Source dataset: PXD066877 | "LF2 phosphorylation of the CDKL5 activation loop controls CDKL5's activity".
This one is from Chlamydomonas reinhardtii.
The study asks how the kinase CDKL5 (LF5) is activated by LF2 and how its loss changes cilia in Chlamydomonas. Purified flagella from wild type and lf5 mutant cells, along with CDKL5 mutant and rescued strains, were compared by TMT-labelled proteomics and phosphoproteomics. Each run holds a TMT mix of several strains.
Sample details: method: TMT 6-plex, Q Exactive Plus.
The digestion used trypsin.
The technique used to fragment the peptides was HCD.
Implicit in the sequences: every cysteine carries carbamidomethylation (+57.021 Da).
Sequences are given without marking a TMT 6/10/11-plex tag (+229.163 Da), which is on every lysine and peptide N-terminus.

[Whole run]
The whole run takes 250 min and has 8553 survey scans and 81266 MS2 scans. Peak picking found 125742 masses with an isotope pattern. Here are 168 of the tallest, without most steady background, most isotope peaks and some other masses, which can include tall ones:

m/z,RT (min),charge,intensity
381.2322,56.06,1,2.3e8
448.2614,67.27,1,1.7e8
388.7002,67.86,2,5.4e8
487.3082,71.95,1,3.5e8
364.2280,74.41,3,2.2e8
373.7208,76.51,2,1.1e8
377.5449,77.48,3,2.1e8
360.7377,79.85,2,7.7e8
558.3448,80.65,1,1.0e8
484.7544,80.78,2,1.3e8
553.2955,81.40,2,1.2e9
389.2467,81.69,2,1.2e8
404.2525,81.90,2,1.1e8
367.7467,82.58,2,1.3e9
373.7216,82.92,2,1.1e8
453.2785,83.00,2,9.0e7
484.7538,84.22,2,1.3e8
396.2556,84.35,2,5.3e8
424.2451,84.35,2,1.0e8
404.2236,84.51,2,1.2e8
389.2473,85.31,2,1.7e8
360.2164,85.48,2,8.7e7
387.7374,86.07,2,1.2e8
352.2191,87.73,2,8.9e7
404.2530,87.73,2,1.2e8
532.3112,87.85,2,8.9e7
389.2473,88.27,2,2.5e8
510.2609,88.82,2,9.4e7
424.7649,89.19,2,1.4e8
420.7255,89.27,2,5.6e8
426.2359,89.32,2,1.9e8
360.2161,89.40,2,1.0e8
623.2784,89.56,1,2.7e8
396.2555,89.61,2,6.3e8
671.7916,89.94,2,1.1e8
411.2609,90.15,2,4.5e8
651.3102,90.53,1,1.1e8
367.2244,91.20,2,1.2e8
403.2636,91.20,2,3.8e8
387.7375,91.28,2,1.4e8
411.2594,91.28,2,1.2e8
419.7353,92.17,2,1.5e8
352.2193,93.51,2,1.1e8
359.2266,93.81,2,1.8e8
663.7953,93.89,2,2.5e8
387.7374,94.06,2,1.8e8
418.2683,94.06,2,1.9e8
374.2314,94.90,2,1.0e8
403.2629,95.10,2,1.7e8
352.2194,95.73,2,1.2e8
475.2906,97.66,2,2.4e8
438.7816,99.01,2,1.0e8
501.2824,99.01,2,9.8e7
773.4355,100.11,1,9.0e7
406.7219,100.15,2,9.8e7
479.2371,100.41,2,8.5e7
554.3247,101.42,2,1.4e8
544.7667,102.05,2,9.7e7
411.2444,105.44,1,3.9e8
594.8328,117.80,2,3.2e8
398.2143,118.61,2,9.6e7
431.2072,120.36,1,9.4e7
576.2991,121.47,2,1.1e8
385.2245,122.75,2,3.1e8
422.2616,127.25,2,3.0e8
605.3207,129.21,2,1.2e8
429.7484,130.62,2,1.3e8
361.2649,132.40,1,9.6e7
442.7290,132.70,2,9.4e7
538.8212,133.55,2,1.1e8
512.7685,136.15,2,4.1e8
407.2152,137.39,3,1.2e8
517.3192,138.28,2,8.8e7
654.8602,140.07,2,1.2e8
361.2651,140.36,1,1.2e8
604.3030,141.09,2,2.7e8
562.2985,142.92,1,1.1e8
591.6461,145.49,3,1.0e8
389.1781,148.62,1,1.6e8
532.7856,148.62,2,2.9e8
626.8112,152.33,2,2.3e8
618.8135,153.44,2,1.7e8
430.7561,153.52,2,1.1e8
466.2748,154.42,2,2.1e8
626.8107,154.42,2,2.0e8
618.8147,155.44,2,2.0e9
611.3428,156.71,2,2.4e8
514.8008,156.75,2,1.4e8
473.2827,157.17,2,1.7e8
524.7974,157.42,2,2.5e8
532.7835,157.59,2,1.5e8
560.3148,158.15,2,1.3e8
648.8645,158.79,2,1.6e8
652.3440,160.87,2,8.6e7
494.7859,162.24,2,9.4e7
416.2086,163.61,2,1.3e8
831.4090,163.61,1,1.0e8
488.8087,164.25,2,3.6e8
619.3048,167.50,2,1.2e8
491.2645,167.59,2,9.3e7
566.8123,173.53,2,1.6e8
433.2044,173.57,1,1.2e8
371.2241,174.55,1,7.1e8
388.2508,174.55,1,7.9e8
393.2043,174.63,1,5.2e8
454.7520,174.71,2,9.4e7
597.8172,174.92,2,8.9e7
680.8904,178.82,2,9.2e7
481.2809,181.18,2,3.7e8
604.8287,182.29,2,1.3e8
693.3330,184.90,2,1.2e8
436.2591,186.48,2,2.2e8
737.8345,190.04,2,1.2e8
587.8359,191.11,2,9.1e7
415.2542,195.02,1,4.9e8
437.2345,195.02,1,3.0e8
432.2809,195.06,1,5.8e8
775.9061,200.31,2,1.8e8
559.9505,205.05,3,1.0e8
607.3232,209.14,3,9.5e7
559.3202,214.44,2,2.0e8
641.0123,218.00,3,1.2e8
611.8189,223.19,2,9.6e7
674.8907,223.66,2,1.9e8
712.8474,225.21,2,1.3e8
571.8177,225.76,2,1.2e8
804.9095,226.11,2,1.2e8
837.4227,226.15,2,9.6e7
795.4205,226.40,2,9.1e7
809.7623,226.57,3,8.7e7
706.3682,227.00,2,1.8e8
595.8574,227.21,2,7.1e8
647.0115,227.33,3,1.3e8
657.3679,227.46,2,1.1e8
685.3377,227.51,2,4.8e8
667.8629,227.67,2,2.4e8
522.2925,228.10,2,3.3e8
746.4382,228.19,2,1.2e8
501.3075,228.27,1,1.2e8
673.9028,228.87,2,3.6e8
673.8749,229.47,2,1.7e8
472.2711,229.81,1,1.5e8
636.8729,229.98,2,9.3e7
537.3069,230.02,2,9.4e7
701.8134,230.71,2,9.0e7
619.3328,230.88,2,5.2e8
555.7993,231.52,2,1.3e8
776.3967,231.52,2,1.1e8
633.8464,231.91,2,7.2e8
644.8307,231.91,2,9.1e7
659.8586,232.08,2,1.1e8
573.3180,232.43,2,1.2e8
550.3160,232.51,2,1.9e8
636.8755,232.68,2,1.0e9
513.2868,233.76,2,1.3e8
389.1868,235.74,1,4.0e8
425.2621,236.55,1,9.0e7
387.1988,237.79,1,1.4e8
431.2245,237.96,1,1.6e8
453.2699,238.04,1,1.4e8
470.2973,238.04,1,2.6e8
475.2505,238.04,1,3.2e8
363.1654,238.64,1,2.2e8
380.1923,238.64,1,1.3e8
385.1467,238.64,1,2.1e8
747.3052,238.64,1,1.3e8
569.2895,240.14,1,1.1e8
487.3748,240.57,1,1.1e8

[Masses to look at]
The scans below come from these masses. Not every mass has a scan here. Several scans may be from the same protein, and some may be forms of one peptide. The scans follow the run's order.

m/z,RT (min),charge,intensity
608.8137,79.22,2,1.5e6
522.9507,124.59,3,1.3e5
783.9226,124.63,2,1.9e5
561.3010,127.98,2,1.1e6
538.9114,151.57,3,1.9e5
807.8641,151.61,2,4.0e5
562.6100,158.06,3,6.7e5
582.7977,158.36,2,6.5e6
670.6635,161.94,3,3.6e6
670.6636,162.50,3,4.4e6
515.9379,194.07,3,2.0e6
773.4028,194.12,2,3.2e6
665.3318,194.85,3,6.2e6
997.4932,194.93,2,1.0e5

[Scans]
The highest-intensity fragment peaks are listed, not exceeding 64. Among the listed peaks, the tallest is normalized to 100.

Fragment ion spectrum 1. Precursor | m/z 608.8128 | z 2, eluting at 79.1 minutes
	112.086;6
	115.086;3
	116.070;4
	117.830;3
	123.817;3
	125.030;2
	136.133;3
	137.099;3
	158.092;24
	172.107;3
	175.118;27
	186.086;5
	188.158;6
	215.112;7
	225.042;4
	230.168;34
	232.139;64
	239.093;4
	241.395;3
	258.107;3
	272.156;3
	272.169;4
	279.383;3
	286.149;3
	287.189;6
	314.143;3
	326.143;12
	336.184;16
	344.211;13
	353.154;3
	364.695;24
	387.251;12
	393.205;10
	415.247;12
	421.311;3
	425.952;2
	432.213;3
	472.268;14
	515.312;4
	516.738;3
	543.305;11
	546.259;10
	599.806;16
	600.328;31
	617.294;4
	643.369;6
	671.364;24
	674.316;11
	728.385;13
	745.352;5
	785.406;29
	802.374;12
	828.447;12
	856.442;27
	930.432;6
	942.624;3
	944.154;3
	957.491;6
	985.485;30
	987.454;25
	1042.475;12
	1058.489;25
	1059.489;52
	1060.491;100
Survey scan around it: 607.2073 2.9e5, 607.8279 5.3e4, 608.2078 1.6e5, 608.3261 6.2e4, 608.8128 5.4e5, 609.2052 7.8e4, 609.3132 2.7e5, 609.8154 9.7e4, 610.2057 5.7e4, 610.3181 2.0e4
Identified fragments: 175.118 -> y1 +R | 232.139 -> y2 +G | 432.213 -> y4 +AE | 546.259 -> y6 +GG | 617.294 -> y7 +A | 674.316 -> y8 +G | 745.352 -> y9 +A | 802.374 -> y10 +G | 930.432 -> y12 +GA | 287.189 -> b1 +G | 344.211 -> b2 +G | 415.247 -> b3 +A | 472.268 -> b4 +G | 543.305 -> b5 +A | 600.328 -> b6 +G | 671.364 -> b7 +A | 728.385 -> b8 +G | 785.406 -> b9 +G | 856.442 -> b10 +A | 985.485 -> b11 +E | 158.092 -> y1-NH3 | 215.112 -> y2-NH3 | 387.251 -> a3 | 515.312 -> a5 | 643.369 -> a7 | 828.447 -> a10 | 957.491 -> a11 | 599.806 -> precursor-H2O(2+) | 186.086 -> internal GAG | 258.107 -> internal GAE | 112.086 -> imm(R-NH3) | 230.168 -> tag ion
Peptide call: GGAGAGAGGAEGR (prob. 0.99)
From: Uncharacterized protein (CHLRE_12g559300v5, A0A2K3D5L1)

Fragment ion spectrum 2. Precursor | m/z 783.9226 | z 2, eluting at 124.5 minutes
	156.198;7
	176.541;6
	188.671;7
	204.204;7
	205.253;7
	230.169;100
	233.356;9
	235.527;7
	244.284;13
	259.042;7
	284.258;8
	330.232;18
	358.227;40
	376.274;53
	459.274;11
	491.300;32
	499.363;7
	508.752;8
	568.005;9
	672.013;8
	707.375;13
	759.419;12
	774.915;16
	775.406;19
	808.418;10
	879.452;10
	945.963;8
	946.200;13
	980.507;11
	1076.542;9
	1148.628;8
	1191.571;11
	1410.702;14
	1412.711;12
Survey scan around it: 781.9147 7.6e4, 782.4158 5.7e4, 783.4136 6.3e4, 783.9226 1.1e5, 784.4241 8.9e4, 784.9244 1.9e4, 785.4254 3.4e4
Identified fragments: 376.274 -> y1 +K | 491.300 -> y2 +D | 707.375 -> y4 +TD | 808.418 -> y5 +T | 879.452 -> y6 +A | 980.507 -> y7 +T | 358.227 -> b1 +Q | 459.274 -> b2 +T | 759.419 -> b5 +QTA | 1076.542 -> b8 +TTD | 1191.571 -> b9 +D | 330.232 -> a1 | 774.915 -> precursor-H2O(2+) | 775.406 -> precursor-NH3(2+) | 230.169 -> tag ion
Peptide call: QTQTATTDDK (prob. 0.99)
From: Uncharacterized protein (CHLRE_02g079450v5, A0A2K3E0F6)

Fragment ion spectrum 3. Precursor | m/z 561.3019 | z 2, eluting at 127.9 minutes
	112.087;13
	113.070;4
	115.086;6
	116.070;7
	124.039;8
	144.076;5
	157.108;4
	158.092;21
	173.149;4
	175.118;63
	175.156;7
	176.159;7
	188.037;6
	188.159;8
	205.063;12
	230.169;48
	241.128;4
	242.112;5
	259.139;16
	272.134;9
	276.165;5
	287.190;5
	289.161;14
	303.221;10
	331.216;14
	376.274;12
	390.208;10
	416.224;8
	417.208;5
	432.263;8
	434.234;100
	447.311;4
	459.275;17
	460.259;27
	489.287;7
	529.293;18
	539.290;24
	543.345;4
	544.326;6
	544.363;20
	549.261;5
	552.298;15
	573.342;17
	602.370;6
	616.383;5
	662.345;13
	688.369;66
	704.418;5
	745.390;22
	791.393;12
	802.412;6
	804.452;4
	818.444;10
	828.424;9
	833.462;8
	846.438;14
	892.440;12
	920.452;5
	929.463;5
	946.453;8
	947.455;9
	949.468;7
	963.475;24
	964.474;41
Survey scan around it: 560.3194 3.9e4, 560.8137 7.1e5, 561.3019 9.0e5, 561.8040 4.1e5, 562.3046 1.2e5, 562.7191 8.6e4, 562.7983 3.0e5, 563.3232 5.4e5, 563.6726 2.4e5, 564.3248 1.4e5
Identified fragments: 175.118 -> y1 +R | 276.165 -> y2 +T | 434.234 -> y4 +GT | 549.261 -> y5 +D | 662.345 -> y6 +I | 791.393 -> y7 +E | 331.216 -> b1 +T | 460.259 -> b2 +E | 573.342 -> b3 +I | 688.369 -> b4 +D | 745.390 -> b5 +G | 846.438 -> b6 +T | 157.108 -> y1-H2O | 158.092 -> y1-NH3 | 259.139 -> y2-NH3 | 416.224 -> y4-H2O | 417.208 -> y4-NH3 | 828.424 -> b6-H2O | 303.221 -> a1 | 432.263 -> a2 | 818.444 -> a6 | 552.298 -> precursor-H2O(2+) | 112.087 -> imm(R-NH3) | 230.169 -> tag ion
Peptide call: TEIDGTTR (prob. 0.99)
From: Guanylate cyclase domain-containing protein (CHLRE_01g030500v5, A0A2K3E6N8)

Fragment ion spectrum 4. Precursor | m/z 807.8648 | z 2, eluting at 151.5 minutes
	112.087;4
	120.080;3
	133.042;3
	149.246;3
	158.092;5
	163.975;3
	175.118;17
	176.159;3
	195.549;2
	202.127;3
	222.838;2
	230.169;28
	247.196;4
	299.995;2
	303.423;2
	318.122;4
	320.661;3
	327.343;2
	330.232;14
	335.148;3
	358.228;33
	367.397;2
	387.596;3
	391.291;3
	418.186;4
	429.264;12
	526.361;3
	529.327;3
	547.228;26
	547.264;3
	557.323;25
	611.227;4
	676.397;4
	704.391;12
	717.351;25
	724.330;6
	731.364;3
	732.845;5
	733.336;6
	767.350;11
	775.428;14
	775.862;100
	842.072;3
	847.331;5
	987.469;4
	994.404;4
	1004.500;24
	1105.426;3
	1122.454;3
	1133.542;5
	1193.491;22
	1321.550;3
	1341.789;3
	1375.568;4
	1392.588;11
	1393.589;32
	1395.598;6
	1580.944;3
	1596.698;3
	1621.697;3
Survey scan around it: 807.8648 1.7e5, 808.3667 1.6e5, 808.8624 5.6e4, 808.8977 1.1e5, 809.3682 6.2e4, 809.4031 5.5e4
Identified fragments: 175.118 -> y1 +R | 335.148 -> y2 +C | 611.227 -> y4 +EM(ox) | 358.228 -> b1 +Q | 429.264 -> b2 +A | 557.323 -> b3 +Q | 704.391 -> b4 +F | 775.428 -> b5 +A | 1004.500 -> b7 +ND | 1133.542 -> b8 +E | 158.092 -> y1-NH3 | 318.122 -> y2-NH3 | 418.186 -> y3-CH4SO | 547.228 -> y4-CH4SO | 847.331 -> y7-CH4SO | 994.404 -> y8-CH4SO | 1122.454 -> y9-CH4SO | 1193.491 -> y10-CH4SO | 987.469 -> b7-NH3 | 330.232 -> a1 | 529.327 -> a3 | 676.397 -> a4 | 775.862 -> precursor-CH4SO(2+) | 112.087 -> imm(R-NH3) | 120.080 -> imm(F) | 133.042 -> imm(C(cam)) | 230.169 -> tag ion
Peptide call: QAQFANDEM(ox)CR (prob. 0.98)
From: Methylthioribose-1-phosphate isomerase (CHLRE_16g673550v5, A0A2K3CVJ1)

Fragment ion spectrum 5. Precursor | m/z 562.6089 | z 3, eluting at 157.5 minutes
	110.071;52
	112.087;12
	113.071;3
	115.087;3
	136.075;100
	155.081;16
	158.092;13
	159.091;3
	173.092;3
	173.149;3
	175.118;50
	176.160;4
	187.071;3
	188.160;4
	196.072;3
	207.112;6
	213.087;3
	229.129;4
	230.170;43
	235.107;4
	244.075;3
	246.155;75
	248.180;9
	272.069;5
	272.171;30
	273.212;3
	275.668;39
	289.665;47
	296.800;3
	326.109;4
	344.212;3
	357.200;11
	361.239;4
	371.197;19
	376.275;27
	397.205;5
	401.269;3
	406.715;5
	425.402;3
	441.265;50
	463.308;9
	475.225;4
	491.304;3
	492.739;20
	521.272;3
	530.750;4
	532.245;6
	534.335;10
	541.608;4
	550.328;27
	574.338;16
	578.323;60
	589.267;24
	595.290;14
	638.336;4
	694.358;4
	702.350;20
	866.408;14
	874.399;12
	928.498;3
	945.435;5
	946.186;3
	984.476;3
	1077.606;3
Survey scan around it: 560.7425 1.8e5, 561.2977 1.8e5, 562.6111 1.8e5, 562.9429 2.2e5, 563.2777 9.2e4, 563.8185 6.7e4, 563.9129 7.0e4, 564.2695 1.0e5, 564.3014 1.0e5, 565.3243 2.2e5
Identified fragments: 175.118 -> y1 +R | 246.155 -> y2 +A | 475.225 -> y5 +GGD | 532.245 -> y6 +G | 589.267 -> y7 +G | 702.350 -> y8 +L | 874.399 -> y10 +GD | 945.435 -> y11 +A | 441.265 -> b3 +PGG | 578.323 -> b4 +H | 289.665 -> b4(2+) | 371.197 -> b5(2+) +Y | 406.715 -> b6(2+) +A | 984.476 -> b8 +GD | 492.739 -> b8(2+) | 158.092 -> y1-NH3 | 229.129 -> y2-NH3 | 550.328 -> a4 | 187.071 -> internal DA | 207.112 -> internal YA-CO | 235.107 -> internal YA | 110.071 -> imm(H) | 112.087 -> imm(R-NH3) | 136.075 -> imm(Y) | 230.170 -> tag ion
Peptide call: PGGHYAGDLGGGGDAR (prob. 0.99)
From: non-specific serine/threonine protein kinase (CHLRE_12g560350v5, A0A2K3D5H6)

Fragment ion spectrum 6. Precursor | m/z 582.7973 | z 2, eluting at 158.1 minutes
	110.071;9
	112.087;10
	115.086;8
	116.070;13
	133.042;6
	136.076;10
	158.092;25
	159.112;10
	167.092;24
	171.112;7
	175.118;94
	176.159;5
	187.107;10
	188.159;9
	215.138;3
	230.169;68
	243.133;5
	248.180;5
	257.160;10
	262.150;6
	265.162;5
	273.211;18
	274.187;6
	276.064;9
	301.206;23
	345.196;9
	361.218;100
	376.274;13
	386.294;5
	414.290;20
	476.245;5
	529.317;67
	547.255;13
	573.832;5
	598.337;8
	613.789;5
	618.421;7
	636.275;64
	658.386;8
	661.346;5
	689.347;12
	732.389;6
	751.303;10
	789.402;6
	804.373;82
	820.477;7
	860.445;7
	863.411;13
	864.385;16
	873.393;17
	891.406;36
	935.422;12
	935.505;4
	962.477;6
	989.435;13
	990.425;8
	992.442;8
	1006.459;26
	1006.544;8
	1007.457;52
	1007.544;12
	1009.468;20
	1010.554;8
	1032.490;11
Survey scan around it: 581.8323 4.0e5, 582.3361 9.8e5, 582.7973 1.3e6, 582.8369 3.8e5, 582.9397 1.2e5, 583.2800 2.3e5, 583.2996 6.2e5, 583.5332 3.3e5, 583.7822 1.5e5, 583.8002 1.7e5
Identified fragments: 175.118 -> y1 +R | 274.187 -> y2 +V | 361.218 -> y3 +S | 476.245 -> y4 +D | 636.275 -> y5 +C | 751.303 -> y6 +D | 864.385 -> y7 +L | 301.206 -> b1 +A | 414.290 -> b2 +L | 529.317 -> b3 +D | 689.347 -> b4 +C | 804.373 -> b5 +D | 891.406 -> b6 +S | 158.092 -> y1-NH3 | 257.160 -> y2-NH3 | 873.393 -> b6-H2O | 273.211 -> a1 | 386.294 -> a2 | 863.411 -> a6 | 159.112 -> internal SV-CO | 187.107 -> internal SV | 276.064 -> internal DC | 112.087 -> imm(R-NH3) | 133.042 -> imm(C(cam)) | 230.169 -> tag ion
Peptide call: ALDCDSVR (prob. 0.99)
From: Methylthioribose-1-phosphate isomerase (CHLRE_16g673550v5, A0A2K3CVJ1)

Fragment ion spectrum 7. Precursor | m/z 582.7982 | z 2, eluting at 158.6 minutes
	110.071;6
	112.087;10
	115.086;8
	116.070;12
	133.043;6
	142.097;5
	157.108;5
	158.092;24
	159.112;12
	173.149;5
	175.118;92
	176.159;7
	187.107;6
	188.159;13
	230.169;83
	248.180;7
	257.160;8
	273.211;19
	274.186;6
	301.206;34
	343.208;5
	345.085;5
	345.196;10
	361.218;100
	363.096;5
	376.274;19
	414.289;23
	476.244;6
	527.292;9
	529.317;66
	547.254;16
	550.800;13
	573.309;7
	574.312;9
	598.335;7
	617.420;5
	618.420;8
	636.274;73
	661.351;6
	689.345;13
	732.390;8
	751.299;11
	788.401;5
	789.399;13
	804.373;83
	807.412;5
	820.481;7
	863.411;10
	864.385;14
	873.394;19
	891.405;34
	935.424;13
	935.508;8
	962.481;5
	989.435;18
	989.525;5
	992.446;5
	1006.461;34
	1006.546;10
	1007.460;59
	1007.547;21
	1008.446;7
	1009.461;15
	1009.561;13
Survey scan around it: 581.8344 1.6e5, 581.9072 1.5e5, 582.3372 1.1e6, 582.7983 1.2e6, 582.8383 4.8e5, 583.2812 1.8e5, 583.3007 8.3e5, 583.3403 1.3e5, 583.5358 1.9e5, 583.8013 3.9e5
The same precursor as scan 6. Shared peaks include that scan's b6, y1, y2, y3, y4, y5, y6 and y7.
Identified fragments: 175.118 -> y1 +R | 274.186 -> y2 +V | 361.218 -> y3 +S | 476.244 -> y4 +D | 636.274 -> y5 +C | 751.299 -> y6 +D | 864.385 -> y7 +L | 301.206 -> b1 +A | 414.289 -> b2 +L | 529.317 -> b3 +D | 689.345 -> b4 +C | 804.373 -> b5 +D | 891.405 -> b6 +S | 157.108 -> y1-H2O | 158.092 -> y1-NH3 | 257.160 -> y2-NH3 | 343.208 -> y3-H2O | 873.394 -> b6-H2O | 273.211 -> a1 | 661.351 -> a4 | 863.411 -> a6 | 159.112 -> internal SV-CO | 187.107 -> internal SV | 345.085 -> internal CDS-H2O | 363.096 -> internal CDS | 112.087 -> imm(R-NH3) | 133.043 -> imm(C(cam)) | 230.169 -> tag ion
Peptide call: ALDCDSVR (prob. 0.99)
From: Methylthioribose-1-phosphate isomerase (CHLRE_16g673550v5, A0A2K3CVJ1)

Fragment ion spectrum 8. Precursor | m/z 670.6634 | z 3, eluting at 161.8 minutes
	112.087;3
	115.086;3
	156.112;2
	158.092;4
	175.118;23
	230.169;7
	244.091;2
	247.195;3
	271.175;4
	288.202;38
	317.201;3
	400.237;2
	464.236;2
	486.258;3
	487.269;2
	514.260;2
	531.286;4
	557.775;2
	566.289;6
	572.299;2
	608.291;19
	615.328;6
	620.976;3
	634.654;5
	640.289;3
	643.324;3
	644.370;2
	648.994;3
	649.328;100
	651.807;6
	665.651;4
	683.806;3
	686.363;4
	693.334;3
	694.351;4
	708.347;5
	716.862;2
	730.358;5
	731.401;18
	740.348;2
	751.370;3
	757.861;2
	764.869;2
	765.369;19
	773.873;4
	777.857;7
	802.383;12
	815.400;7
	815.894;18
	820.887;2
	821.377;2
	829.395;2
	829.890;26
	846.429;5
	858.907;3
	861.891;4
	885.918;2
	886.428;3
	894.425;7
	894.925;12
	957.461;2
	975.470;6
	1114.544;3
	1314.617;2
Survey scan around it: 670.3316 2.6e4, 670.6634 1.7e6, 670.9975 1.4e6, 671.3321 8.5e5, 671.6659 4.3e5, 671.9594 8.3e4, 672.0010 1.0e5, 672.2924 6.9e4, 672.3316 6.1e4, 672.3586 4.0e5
Identified fragments: 175.118 -> y1 +R | 288.202 -> y2 +I | 531.286 -> y4 +NE | 644.370 -> y5 +I | 731.401 -> y6 +S | 846.429 -> y7 +D | 975.470 -> y8 +E | 566.289 -> y9(2+) +R | 730.358 -> y12(2+) +QAE | 773.873 -> y13(2+) +S | 317.201 -> b1 +S | 464.236 -> b2 +M(ox) | 640.289 -> b9(2+) | 683.806 -> b10(2+) +S | 740.348 -> b11(2+) +I | 861.891 -> b13(2+) +NE | 158.092 -> y1-NH3 | 271.175 -> y2-NH3 | 514.260 -> y4-NH3 | 829.395 -> y7-NH3 | 957.461 -> y8-H2O | 1114.544 -> y9-NH3 | 557.775 -> y9-NH3(2+) | 1314.617 -> y11-NH3 | 764.869 -> y13-H2O(2+) | 400.237 -> b2-CH4SO | 487.269 -> b3-CH4SO | 615.328 -> b4-CH4SO | 686.363 -> b5-CH4SO | 815.400 -> b6-CH4SO | 649.328 -> precursor-CH4SO(3+) | 112.087 -> imm(R-NH3) | 230.169 -> tag ion
Peptide call: SM(ox)SQAEREDSINEIR (prob. 0.99)
From: non-specific serine/threonine protein kinase (CHLRE_12g560350v5, A0A2K3D5H6)

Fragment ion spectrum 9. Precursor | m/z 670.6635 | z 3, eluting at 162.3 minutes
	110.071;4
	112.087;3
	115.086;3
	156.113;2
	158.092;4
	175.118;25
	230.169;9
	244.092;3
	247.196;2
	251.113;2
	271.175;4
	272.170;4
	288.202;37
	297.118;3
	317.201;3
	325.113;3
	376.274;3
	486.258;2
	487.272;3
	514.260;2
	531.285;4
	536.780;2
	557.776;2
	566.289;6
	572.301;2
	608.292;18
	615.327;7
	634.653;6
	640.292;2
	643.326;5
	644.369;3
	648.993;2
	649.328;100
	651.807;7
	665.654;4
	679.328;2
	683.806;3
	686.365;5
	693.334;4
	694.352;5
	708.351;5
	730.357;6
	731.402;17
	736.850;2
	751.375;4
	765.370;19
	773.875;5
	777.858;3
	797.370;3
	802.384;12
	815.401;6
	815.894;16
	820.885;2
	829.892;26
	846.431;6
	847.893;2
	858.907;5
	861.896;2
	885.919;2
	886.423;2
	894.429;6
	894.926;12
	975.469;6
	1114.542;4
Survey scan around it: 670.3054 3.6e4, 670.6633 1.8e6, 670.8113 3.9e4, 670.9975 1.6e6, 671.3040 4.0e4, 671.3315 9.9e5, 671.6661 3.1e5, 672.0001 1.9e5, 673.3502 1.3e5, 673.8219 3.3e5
The same precursor as scan 8. The peaks in common include scan 8's y4, y5, y6, y7, y8, y9(2+), y12(2+) and y13(2+).
Identified fragments: 175.118 -> y1 +R | 288.202 -> y2 +I | 531.285 -> y4 +NE | 644.369 -> y5 +I | 731.402 -> y6 +S | 846.431 -> y7 +D | 975.469 -> y8 +E | 566.289 -> y9(2+) +R | 730.357 -> y12(2+) +QAE | 773.875 -> y13(2+) +S | 317.201 -> b1 +S | 679.328 -> b4 +M(ox)SQ | 640.292 -> b9(2+) | 683.806 -> b10(2+) +S | 797.370 -> b12(2+) +IN | 861.896 -> b13(2+) +E | 158.092 -> y1-NH3 | 271.175 -> y2-NH3 | 514.260 -> y4-NH3 | 1114.542 -> y9-NH3 | 557.776 -> y9-NH3(2+) | 487.272 -> b3-CH4SO | 615.327 -> b4-CH4SO | 686.365 -> b5-CH4SO | 649.328 -> precursor-CH4SO(3+) | 112.087 -> imm(R-NH3) | 230.169 -> tag ion
Peptide call: SM(ox)SQAEREDSINEIR (prob. 0.99)
From: non-specific serine/threonine protein kinase (CHLRE_12g560350v5, A0A2K3D5H6)

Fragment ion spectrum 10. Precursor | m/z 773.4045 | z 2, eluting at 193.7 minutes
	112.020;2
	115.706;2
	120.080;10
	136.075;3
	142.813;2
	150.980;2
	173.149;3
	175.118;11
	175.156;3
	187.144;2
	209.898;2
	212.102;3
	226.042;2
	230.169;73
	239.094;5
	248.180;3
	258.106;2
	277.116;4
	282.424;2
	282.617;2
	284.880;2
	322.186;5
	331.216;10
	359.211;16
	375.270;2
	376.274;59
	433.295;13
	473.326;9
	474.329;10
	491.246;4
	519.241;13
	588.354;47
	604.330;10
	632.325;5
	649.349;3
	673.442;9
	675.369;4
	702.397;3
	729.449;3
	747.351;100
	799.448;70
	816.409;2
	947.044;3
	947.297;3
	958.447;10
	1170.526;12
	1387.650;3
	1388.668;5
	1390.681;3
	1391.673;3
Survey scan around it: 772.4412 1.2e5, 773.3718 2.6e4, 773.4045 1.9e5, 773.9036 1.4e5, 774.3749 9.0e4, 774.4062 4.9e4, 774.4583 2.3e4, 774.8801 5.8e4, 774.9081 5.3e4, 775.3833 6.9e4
Identified fragments: 376.274 -> y1 +K | 588.354 -> y3 +PD | 702.397 -> y4 +N | 799.448 -> y5 +P | 359.211 -> b1 +E | 519.241 -> b2 +C | 632.325 -> b3 +L | 747.351 -> b4 +D | 958.447 -> b6 +PN | 1170.526 -> b8 +PD | 331.216 -> a1 | 491.246 -> a2 | 604.330 -> a3 | 212.102 -> internal PN | 230.169 -> tag ion
Peptide call: ECLDPNPDK (prob. 0.99)
From: non-specific serine/threonine protein kinase (CHLRE_12g560350v5, A0A2K3D5H6)

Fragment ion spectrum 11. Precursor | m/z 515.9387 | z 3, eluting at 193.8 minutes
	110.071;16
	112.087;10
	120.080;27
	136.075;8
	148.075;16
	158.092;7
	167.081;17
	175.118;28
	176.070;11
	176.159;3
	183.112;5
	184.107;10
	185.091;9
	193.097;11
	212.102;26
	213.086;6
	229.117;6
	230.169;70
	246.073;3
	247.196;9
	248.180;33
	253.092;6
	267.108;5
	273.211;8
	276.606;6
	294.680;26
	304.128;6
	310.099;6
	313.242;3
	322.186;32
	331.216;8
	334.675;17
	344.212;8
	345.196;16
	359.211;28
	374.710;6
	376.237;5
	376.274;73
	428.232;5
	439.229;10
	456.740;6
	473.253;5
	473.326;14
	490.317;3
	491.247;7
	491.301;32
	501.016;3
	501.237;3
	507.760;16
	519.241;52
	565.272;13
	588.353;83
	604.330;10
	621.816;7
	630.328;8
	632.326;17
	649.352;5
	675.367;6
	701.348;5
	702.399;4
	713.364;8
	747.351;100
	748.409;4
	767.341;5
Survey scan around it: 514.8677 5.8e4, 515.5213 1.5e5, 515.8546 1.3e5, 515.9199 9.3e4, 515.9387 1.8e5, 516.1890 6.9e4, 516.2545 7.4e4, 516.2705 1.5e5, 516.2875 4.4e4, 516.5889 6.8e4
Same neutral mass as scan 10, at another charge and at about the same time. Shared peaks include scan 10's b1, b2, b3, b4, y1, y3 and y4.
Identified fragments: 376.274 -> y1 +K | 491.301 -> y2 +D | 588.353 -> y3 +P | 294.680 -> y3(2+) | 702.399 -> y4 +N | 359.211 -> b1 +E | 519.241 -> b2 +C | 632.326 -> b3 +L | 747.351 -> b4 +D | 331.216 -> a1 | 491.247 -> a2 | 604.330 -> a3 | 184.107 -> internal PN-CO | 185.091 -> internal DP-CO | 212.102 -> internal PN | 213.086 -> internal DP | 229.117 -> internal LD | 230.169 -> tag ion
Peptide call: ECLDPNPDK (prob. 0.99)
From: non-specific serine/threonine protein kinase (CHLRE_12g560350v5, A0A2K3D5H6)

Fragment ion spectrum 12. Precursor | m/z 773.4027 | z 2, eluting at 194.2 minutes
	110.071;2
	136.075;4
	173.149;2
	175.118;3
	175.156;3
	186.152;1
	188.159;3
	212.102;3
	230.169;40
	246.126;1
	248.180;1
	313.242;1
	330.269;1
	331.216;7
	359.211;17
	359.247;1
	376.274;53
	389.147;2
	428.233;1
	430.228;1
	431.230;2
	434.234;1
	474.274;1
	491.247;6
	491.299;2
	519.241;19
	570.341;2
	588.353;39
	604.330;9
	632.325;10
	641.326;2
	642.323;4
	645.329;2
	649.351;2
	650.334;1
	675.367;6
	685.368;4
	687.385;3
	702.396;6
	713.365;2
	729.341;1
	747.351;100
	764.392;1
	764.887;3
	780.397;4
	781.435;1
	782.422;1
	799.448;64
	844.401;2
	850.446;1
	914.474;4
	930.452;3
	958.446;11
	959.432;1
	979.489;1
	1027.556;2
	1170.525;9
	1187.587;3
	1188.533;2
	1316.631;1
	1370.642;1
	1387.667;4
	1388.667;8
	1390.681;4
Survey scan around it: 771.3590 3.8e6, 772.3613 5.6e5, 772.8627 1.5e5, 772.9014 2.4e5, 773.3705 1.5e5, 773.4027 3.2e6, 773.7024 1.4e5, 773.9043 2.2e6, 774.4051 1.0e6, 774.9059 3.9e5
The same neutral mass as scan 11, in a different charge state and at about the same time. Recurring here: scan 11's b1, b2, b3, b4, y1, y2, y3 and y4.
Identified fragments: 376.274 -> y1 +K | 491.299 -> y2 +D | 588.353 -> y3 +P | 702.396 -> y4 +N | 799.448 -> y5 +P | 914.474 -> y6 +D | 1027.556 -> y7 +L | 1187.587 -> y8 +C | 359.211 -> b1 +E | 519.241 -> b2 +C | 632.325 -> b3 +L | 747.351 -> b4 +D | 844.401 -> b5 +P | 958.446 -> b6 +N | 1170.525 -> b8 +PD | 359.247 -> y1-NH3 | 474.274 -> y2-NH3 | 570.341 -> y3-H2O | 685.368 -> y4-NH3 | 781.435 -> y5-H2O | 782.422 -> y5-NH3 | 729.341 -> b4-H2O | 331.216 -> a1 | 491.247 -> a2 | 604.330 -> a3 | 930.452 -> a6 | 764.392 -> precursor-H2O(2+) | 764.887 -> precursor-NH3(2+) | 212.102 -> internal PN | 389.147 -> internal CLD | 230.169 -> tag ion
Peptide call: ECLDPNPDK (prob. 0.99)
From: non-specific serine/threonine protein kinase (CHLRE_12g560350v5, A0A2K3D5H6)

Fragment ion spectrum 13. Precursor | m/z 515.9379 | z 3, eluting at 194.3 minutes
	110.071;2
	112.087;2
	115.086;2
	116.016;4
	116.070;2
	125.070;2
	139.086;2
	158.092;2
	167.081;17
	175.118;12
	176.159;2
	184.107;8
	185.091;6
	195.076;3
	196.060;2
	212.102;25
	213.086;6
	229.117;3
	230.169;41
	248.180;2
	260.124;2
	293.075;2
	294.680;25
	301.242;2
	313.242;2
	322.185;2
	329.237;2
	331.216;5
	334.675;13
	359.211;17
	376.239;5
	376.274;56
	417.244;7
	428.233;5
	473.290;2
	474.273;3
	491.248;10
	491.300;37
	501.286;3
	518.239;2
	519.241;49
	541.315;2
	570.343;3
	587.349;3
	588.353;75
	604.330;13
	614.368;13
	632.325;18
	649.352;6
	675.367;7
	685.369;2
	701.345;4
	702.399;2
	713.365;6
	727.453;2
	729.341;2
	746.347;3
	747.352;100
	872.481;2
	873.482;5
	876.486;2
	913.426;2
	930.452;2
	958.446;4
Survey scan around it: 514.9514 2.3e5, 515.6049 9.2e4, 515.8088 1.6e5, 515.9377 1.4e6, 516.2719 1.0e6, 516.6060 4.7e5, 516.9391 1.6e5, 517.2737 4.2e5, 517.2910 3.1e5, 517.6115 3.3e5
Same neutral mass as scan 12, at another charge and at about the same time. The peaks in common include that scan's b2, b3, b4, b6, y1, y2, y3 and y4.
Identified fragments: 376.274 -> y1 +K | 491.300 -> y2 +D | 588.353 -> y3 +P | 294.680 -> y3(2+) | 702.399 -> y4 +N | 359.211 -> b1 +E | 519.241 -> b2 +C | 632.325 -> b3 +L | 747.352 -> b4 +D | 958.446 -> b6 +PN | 473.290 -> y2-H2O | 474.273 -> y2-NH3 | 570.343 -> y3-H2O | 685.369 -> y4-NH3 | 729.341 -> b4-H2O | 331.216 -> a1 | 491.248 -> a2 | 604.330 -> a3 | 930.452 -> a6 | 184.107 -> internal PN-CO | 185.091 -> internal DP-CO | 212.102 -> internal PN | 213.086 -> internal DP | 229.117 -> internal LD | 230.169 -> tag ion
Peptide call: ECLDPNPDK (prob. 0.99)
From: non-specific serine/threonine protein kinase (CHLRE_12g560350v5, A0A2K3D5H6)

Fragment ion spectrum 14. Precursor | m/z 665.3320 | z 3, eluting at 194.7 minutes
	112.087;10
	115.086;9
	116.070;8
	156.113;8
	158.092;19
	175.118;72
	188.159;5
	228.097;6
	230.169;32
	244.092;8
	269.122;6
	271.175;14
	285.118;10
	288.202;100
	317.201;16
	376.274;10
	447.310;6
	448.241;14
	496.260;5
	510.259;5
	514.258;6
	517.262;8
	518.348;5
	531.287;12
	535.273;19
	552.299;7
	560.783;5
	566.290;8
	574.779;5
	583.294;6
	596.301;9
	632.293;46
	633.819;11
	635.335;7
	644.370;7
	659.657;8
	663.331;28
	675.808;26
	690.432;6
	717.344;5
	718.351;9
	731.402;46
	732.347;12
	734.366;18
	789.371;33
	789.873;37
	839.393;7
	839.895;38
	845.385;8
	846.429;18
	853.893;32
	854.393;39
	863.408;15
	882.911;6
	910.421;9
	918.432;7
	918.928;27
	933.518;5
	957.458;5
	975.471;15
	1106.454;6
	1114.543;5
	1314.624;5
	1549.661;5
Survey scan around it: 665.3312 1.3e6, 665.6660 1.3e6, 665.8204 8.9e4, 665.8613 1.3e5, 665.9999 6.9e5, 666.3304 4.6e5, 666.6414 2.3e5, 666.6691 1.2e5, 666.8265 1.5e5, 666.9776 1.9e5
Against scan 8, the neutral mass is about 15.99 Da lighter. Shared peaks include that scan's y1, y2, y4, y5, y6, y7, y8 and y9(2+). Moved by the same mass, divided by the ion's charge: scan 8's b2 to 448.241, b9(2+) to 632.293, b10(2+) to 675.808, b11(2+) to 732.347, b13(2+) to 853.893.
Identified fragments: 175.118 -> y1 +R | 288.202 -> y2 +I | 531.287 -> y4 +NE | 644.370 -> y5 +I | 731.402 -> y6 +S | 846.429 -> y7 +D | 975.471 -> y8 +E | 566.290 -> y9(2+) +R | 839.393 -> y14(2+) | 317.201 -> b1 +S | 448.241 -> b2 +M | 535.273 -> b3 +S | 663.331 -> b4 +Q | 734.366 -> b5 +A | 863.408 -> b6 +E | 510.259 -> b7(2+) +R | 574.779 -> b8(2+) +E | 632.293 -> b9(2+) +D | 675.808 -> b10(2+) +S | 732.347 -> b11(2+) +I | 789.371 -> b12(2+) +N | 853.893 -> b13(2+) +E | 158.092 -> y1-NH3 | 271.175 -> y2-NH3 | 514.258 -> y4-NH3 | 957.458 -> y8-H2O | 1114.543 -> y9-NH3 | 1314.624 -> y11-NH3 | 517.262 -> b3-H2O | 717.344 -> b5-NH3 | 845.385 -> b13-NH3(2+) | 635.335 -> a4 | 659.657 -> precursor-NH3(3+) | 244.092 -> internal NE | 112.087 -> imm(R-NH3) | 230.169 -> tag ion | 789.873 -> b12(2+)+i | 854.393 -> b13(2+)+i
Peptide call: SMSQAEREDSINEIR (prob. 0.99)
From: non-specific serine/threonine protein kinase (CHLRE_12g560350v5, A0A2K3D5H6)

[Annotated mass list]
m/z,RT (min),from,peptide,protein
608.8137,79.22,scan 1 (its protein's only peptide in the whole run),GGAGAGAGGAEGR,Uncharacterized protein (A0A2K3D5L1) (rests on one peptide)
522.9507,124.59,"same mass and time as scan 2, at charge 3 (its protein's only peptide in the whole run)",QTQTATTDDK,Uncharacterized protein (A0A2K3E0F6) (rests on one peptide)
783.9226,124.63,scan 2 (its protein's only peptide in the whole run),QTQTATTDDK,Uncharacterized protein (A0A2K3E0F6) (rests on one peptide)
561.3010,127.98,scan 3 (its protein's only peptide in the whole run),TEIDGTTR,Guanylate cyclase domain-containing protein (A0A2K3E6N8) (rests on one peptide)
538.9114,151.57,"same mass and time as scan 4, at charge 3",QAQFANDEM(ox)CR,Methylthioribose-1-phosphate isomerase (A0A2K3CVJ1)
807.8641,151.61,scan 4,QAQFANDEM(ox)CR,Methylthioribose-1-phosphate isomerase (A0A2K3CVJ1)
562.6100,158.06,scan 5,PGGHYAGDLGGGGDAR,non-specific serine/threonine protein kinase (A0A2K3D5H6)
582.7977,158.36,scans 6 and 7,ALDCDSVR,Methylthioribose-1-phosphate isomerase (A0A2K3CVJ1)
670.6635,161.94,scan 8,SM(ox)SQAEREDSINEIR,non-specific serine/threonine protein kinase (A0A2K3D5H6)
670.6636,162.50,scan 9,SM(ox)SQAEREDSINEIR,non-specific serine/threonine protein kinase (A0A2K3D5H6)
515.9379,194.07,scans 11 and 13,ECLDPNPDK,non-specific serine/threonine protein kinase (A0A2K3D5H6)
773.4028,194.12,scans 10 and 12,ECLDPNPDK,non-specific serine/threonine protein kinase (A0A2K3D5H6)
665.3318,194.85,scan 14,SMSQAEREDSINEIR,non-specific serine/threonine protein kinase (A0A2K3D5H6)
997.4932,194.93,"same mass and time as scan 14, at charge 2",SMSQAEREDSINEIR,non-specific serine/threonine protein kinase (A0A2K3D5H6)

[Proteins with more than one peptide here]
- Scans 4, 6 and 7: 2 peptides of Methylthioribose-1-phosphate isomerase (CHLRE_16g673550v5, A0A2K3CVJ1). These scans cover residues 461-468 and 621-631 of its 878 residues.
- Scans 5, 8, 9, 10, 11, 12, 13 and 14: 3 peptides of non-specific serine/threonine protein kinase (CHLRE_12g560350v5, A0A2K3D5H6). These scans cover residues 46-60, 245-253 and 624-639 of its 656 residues.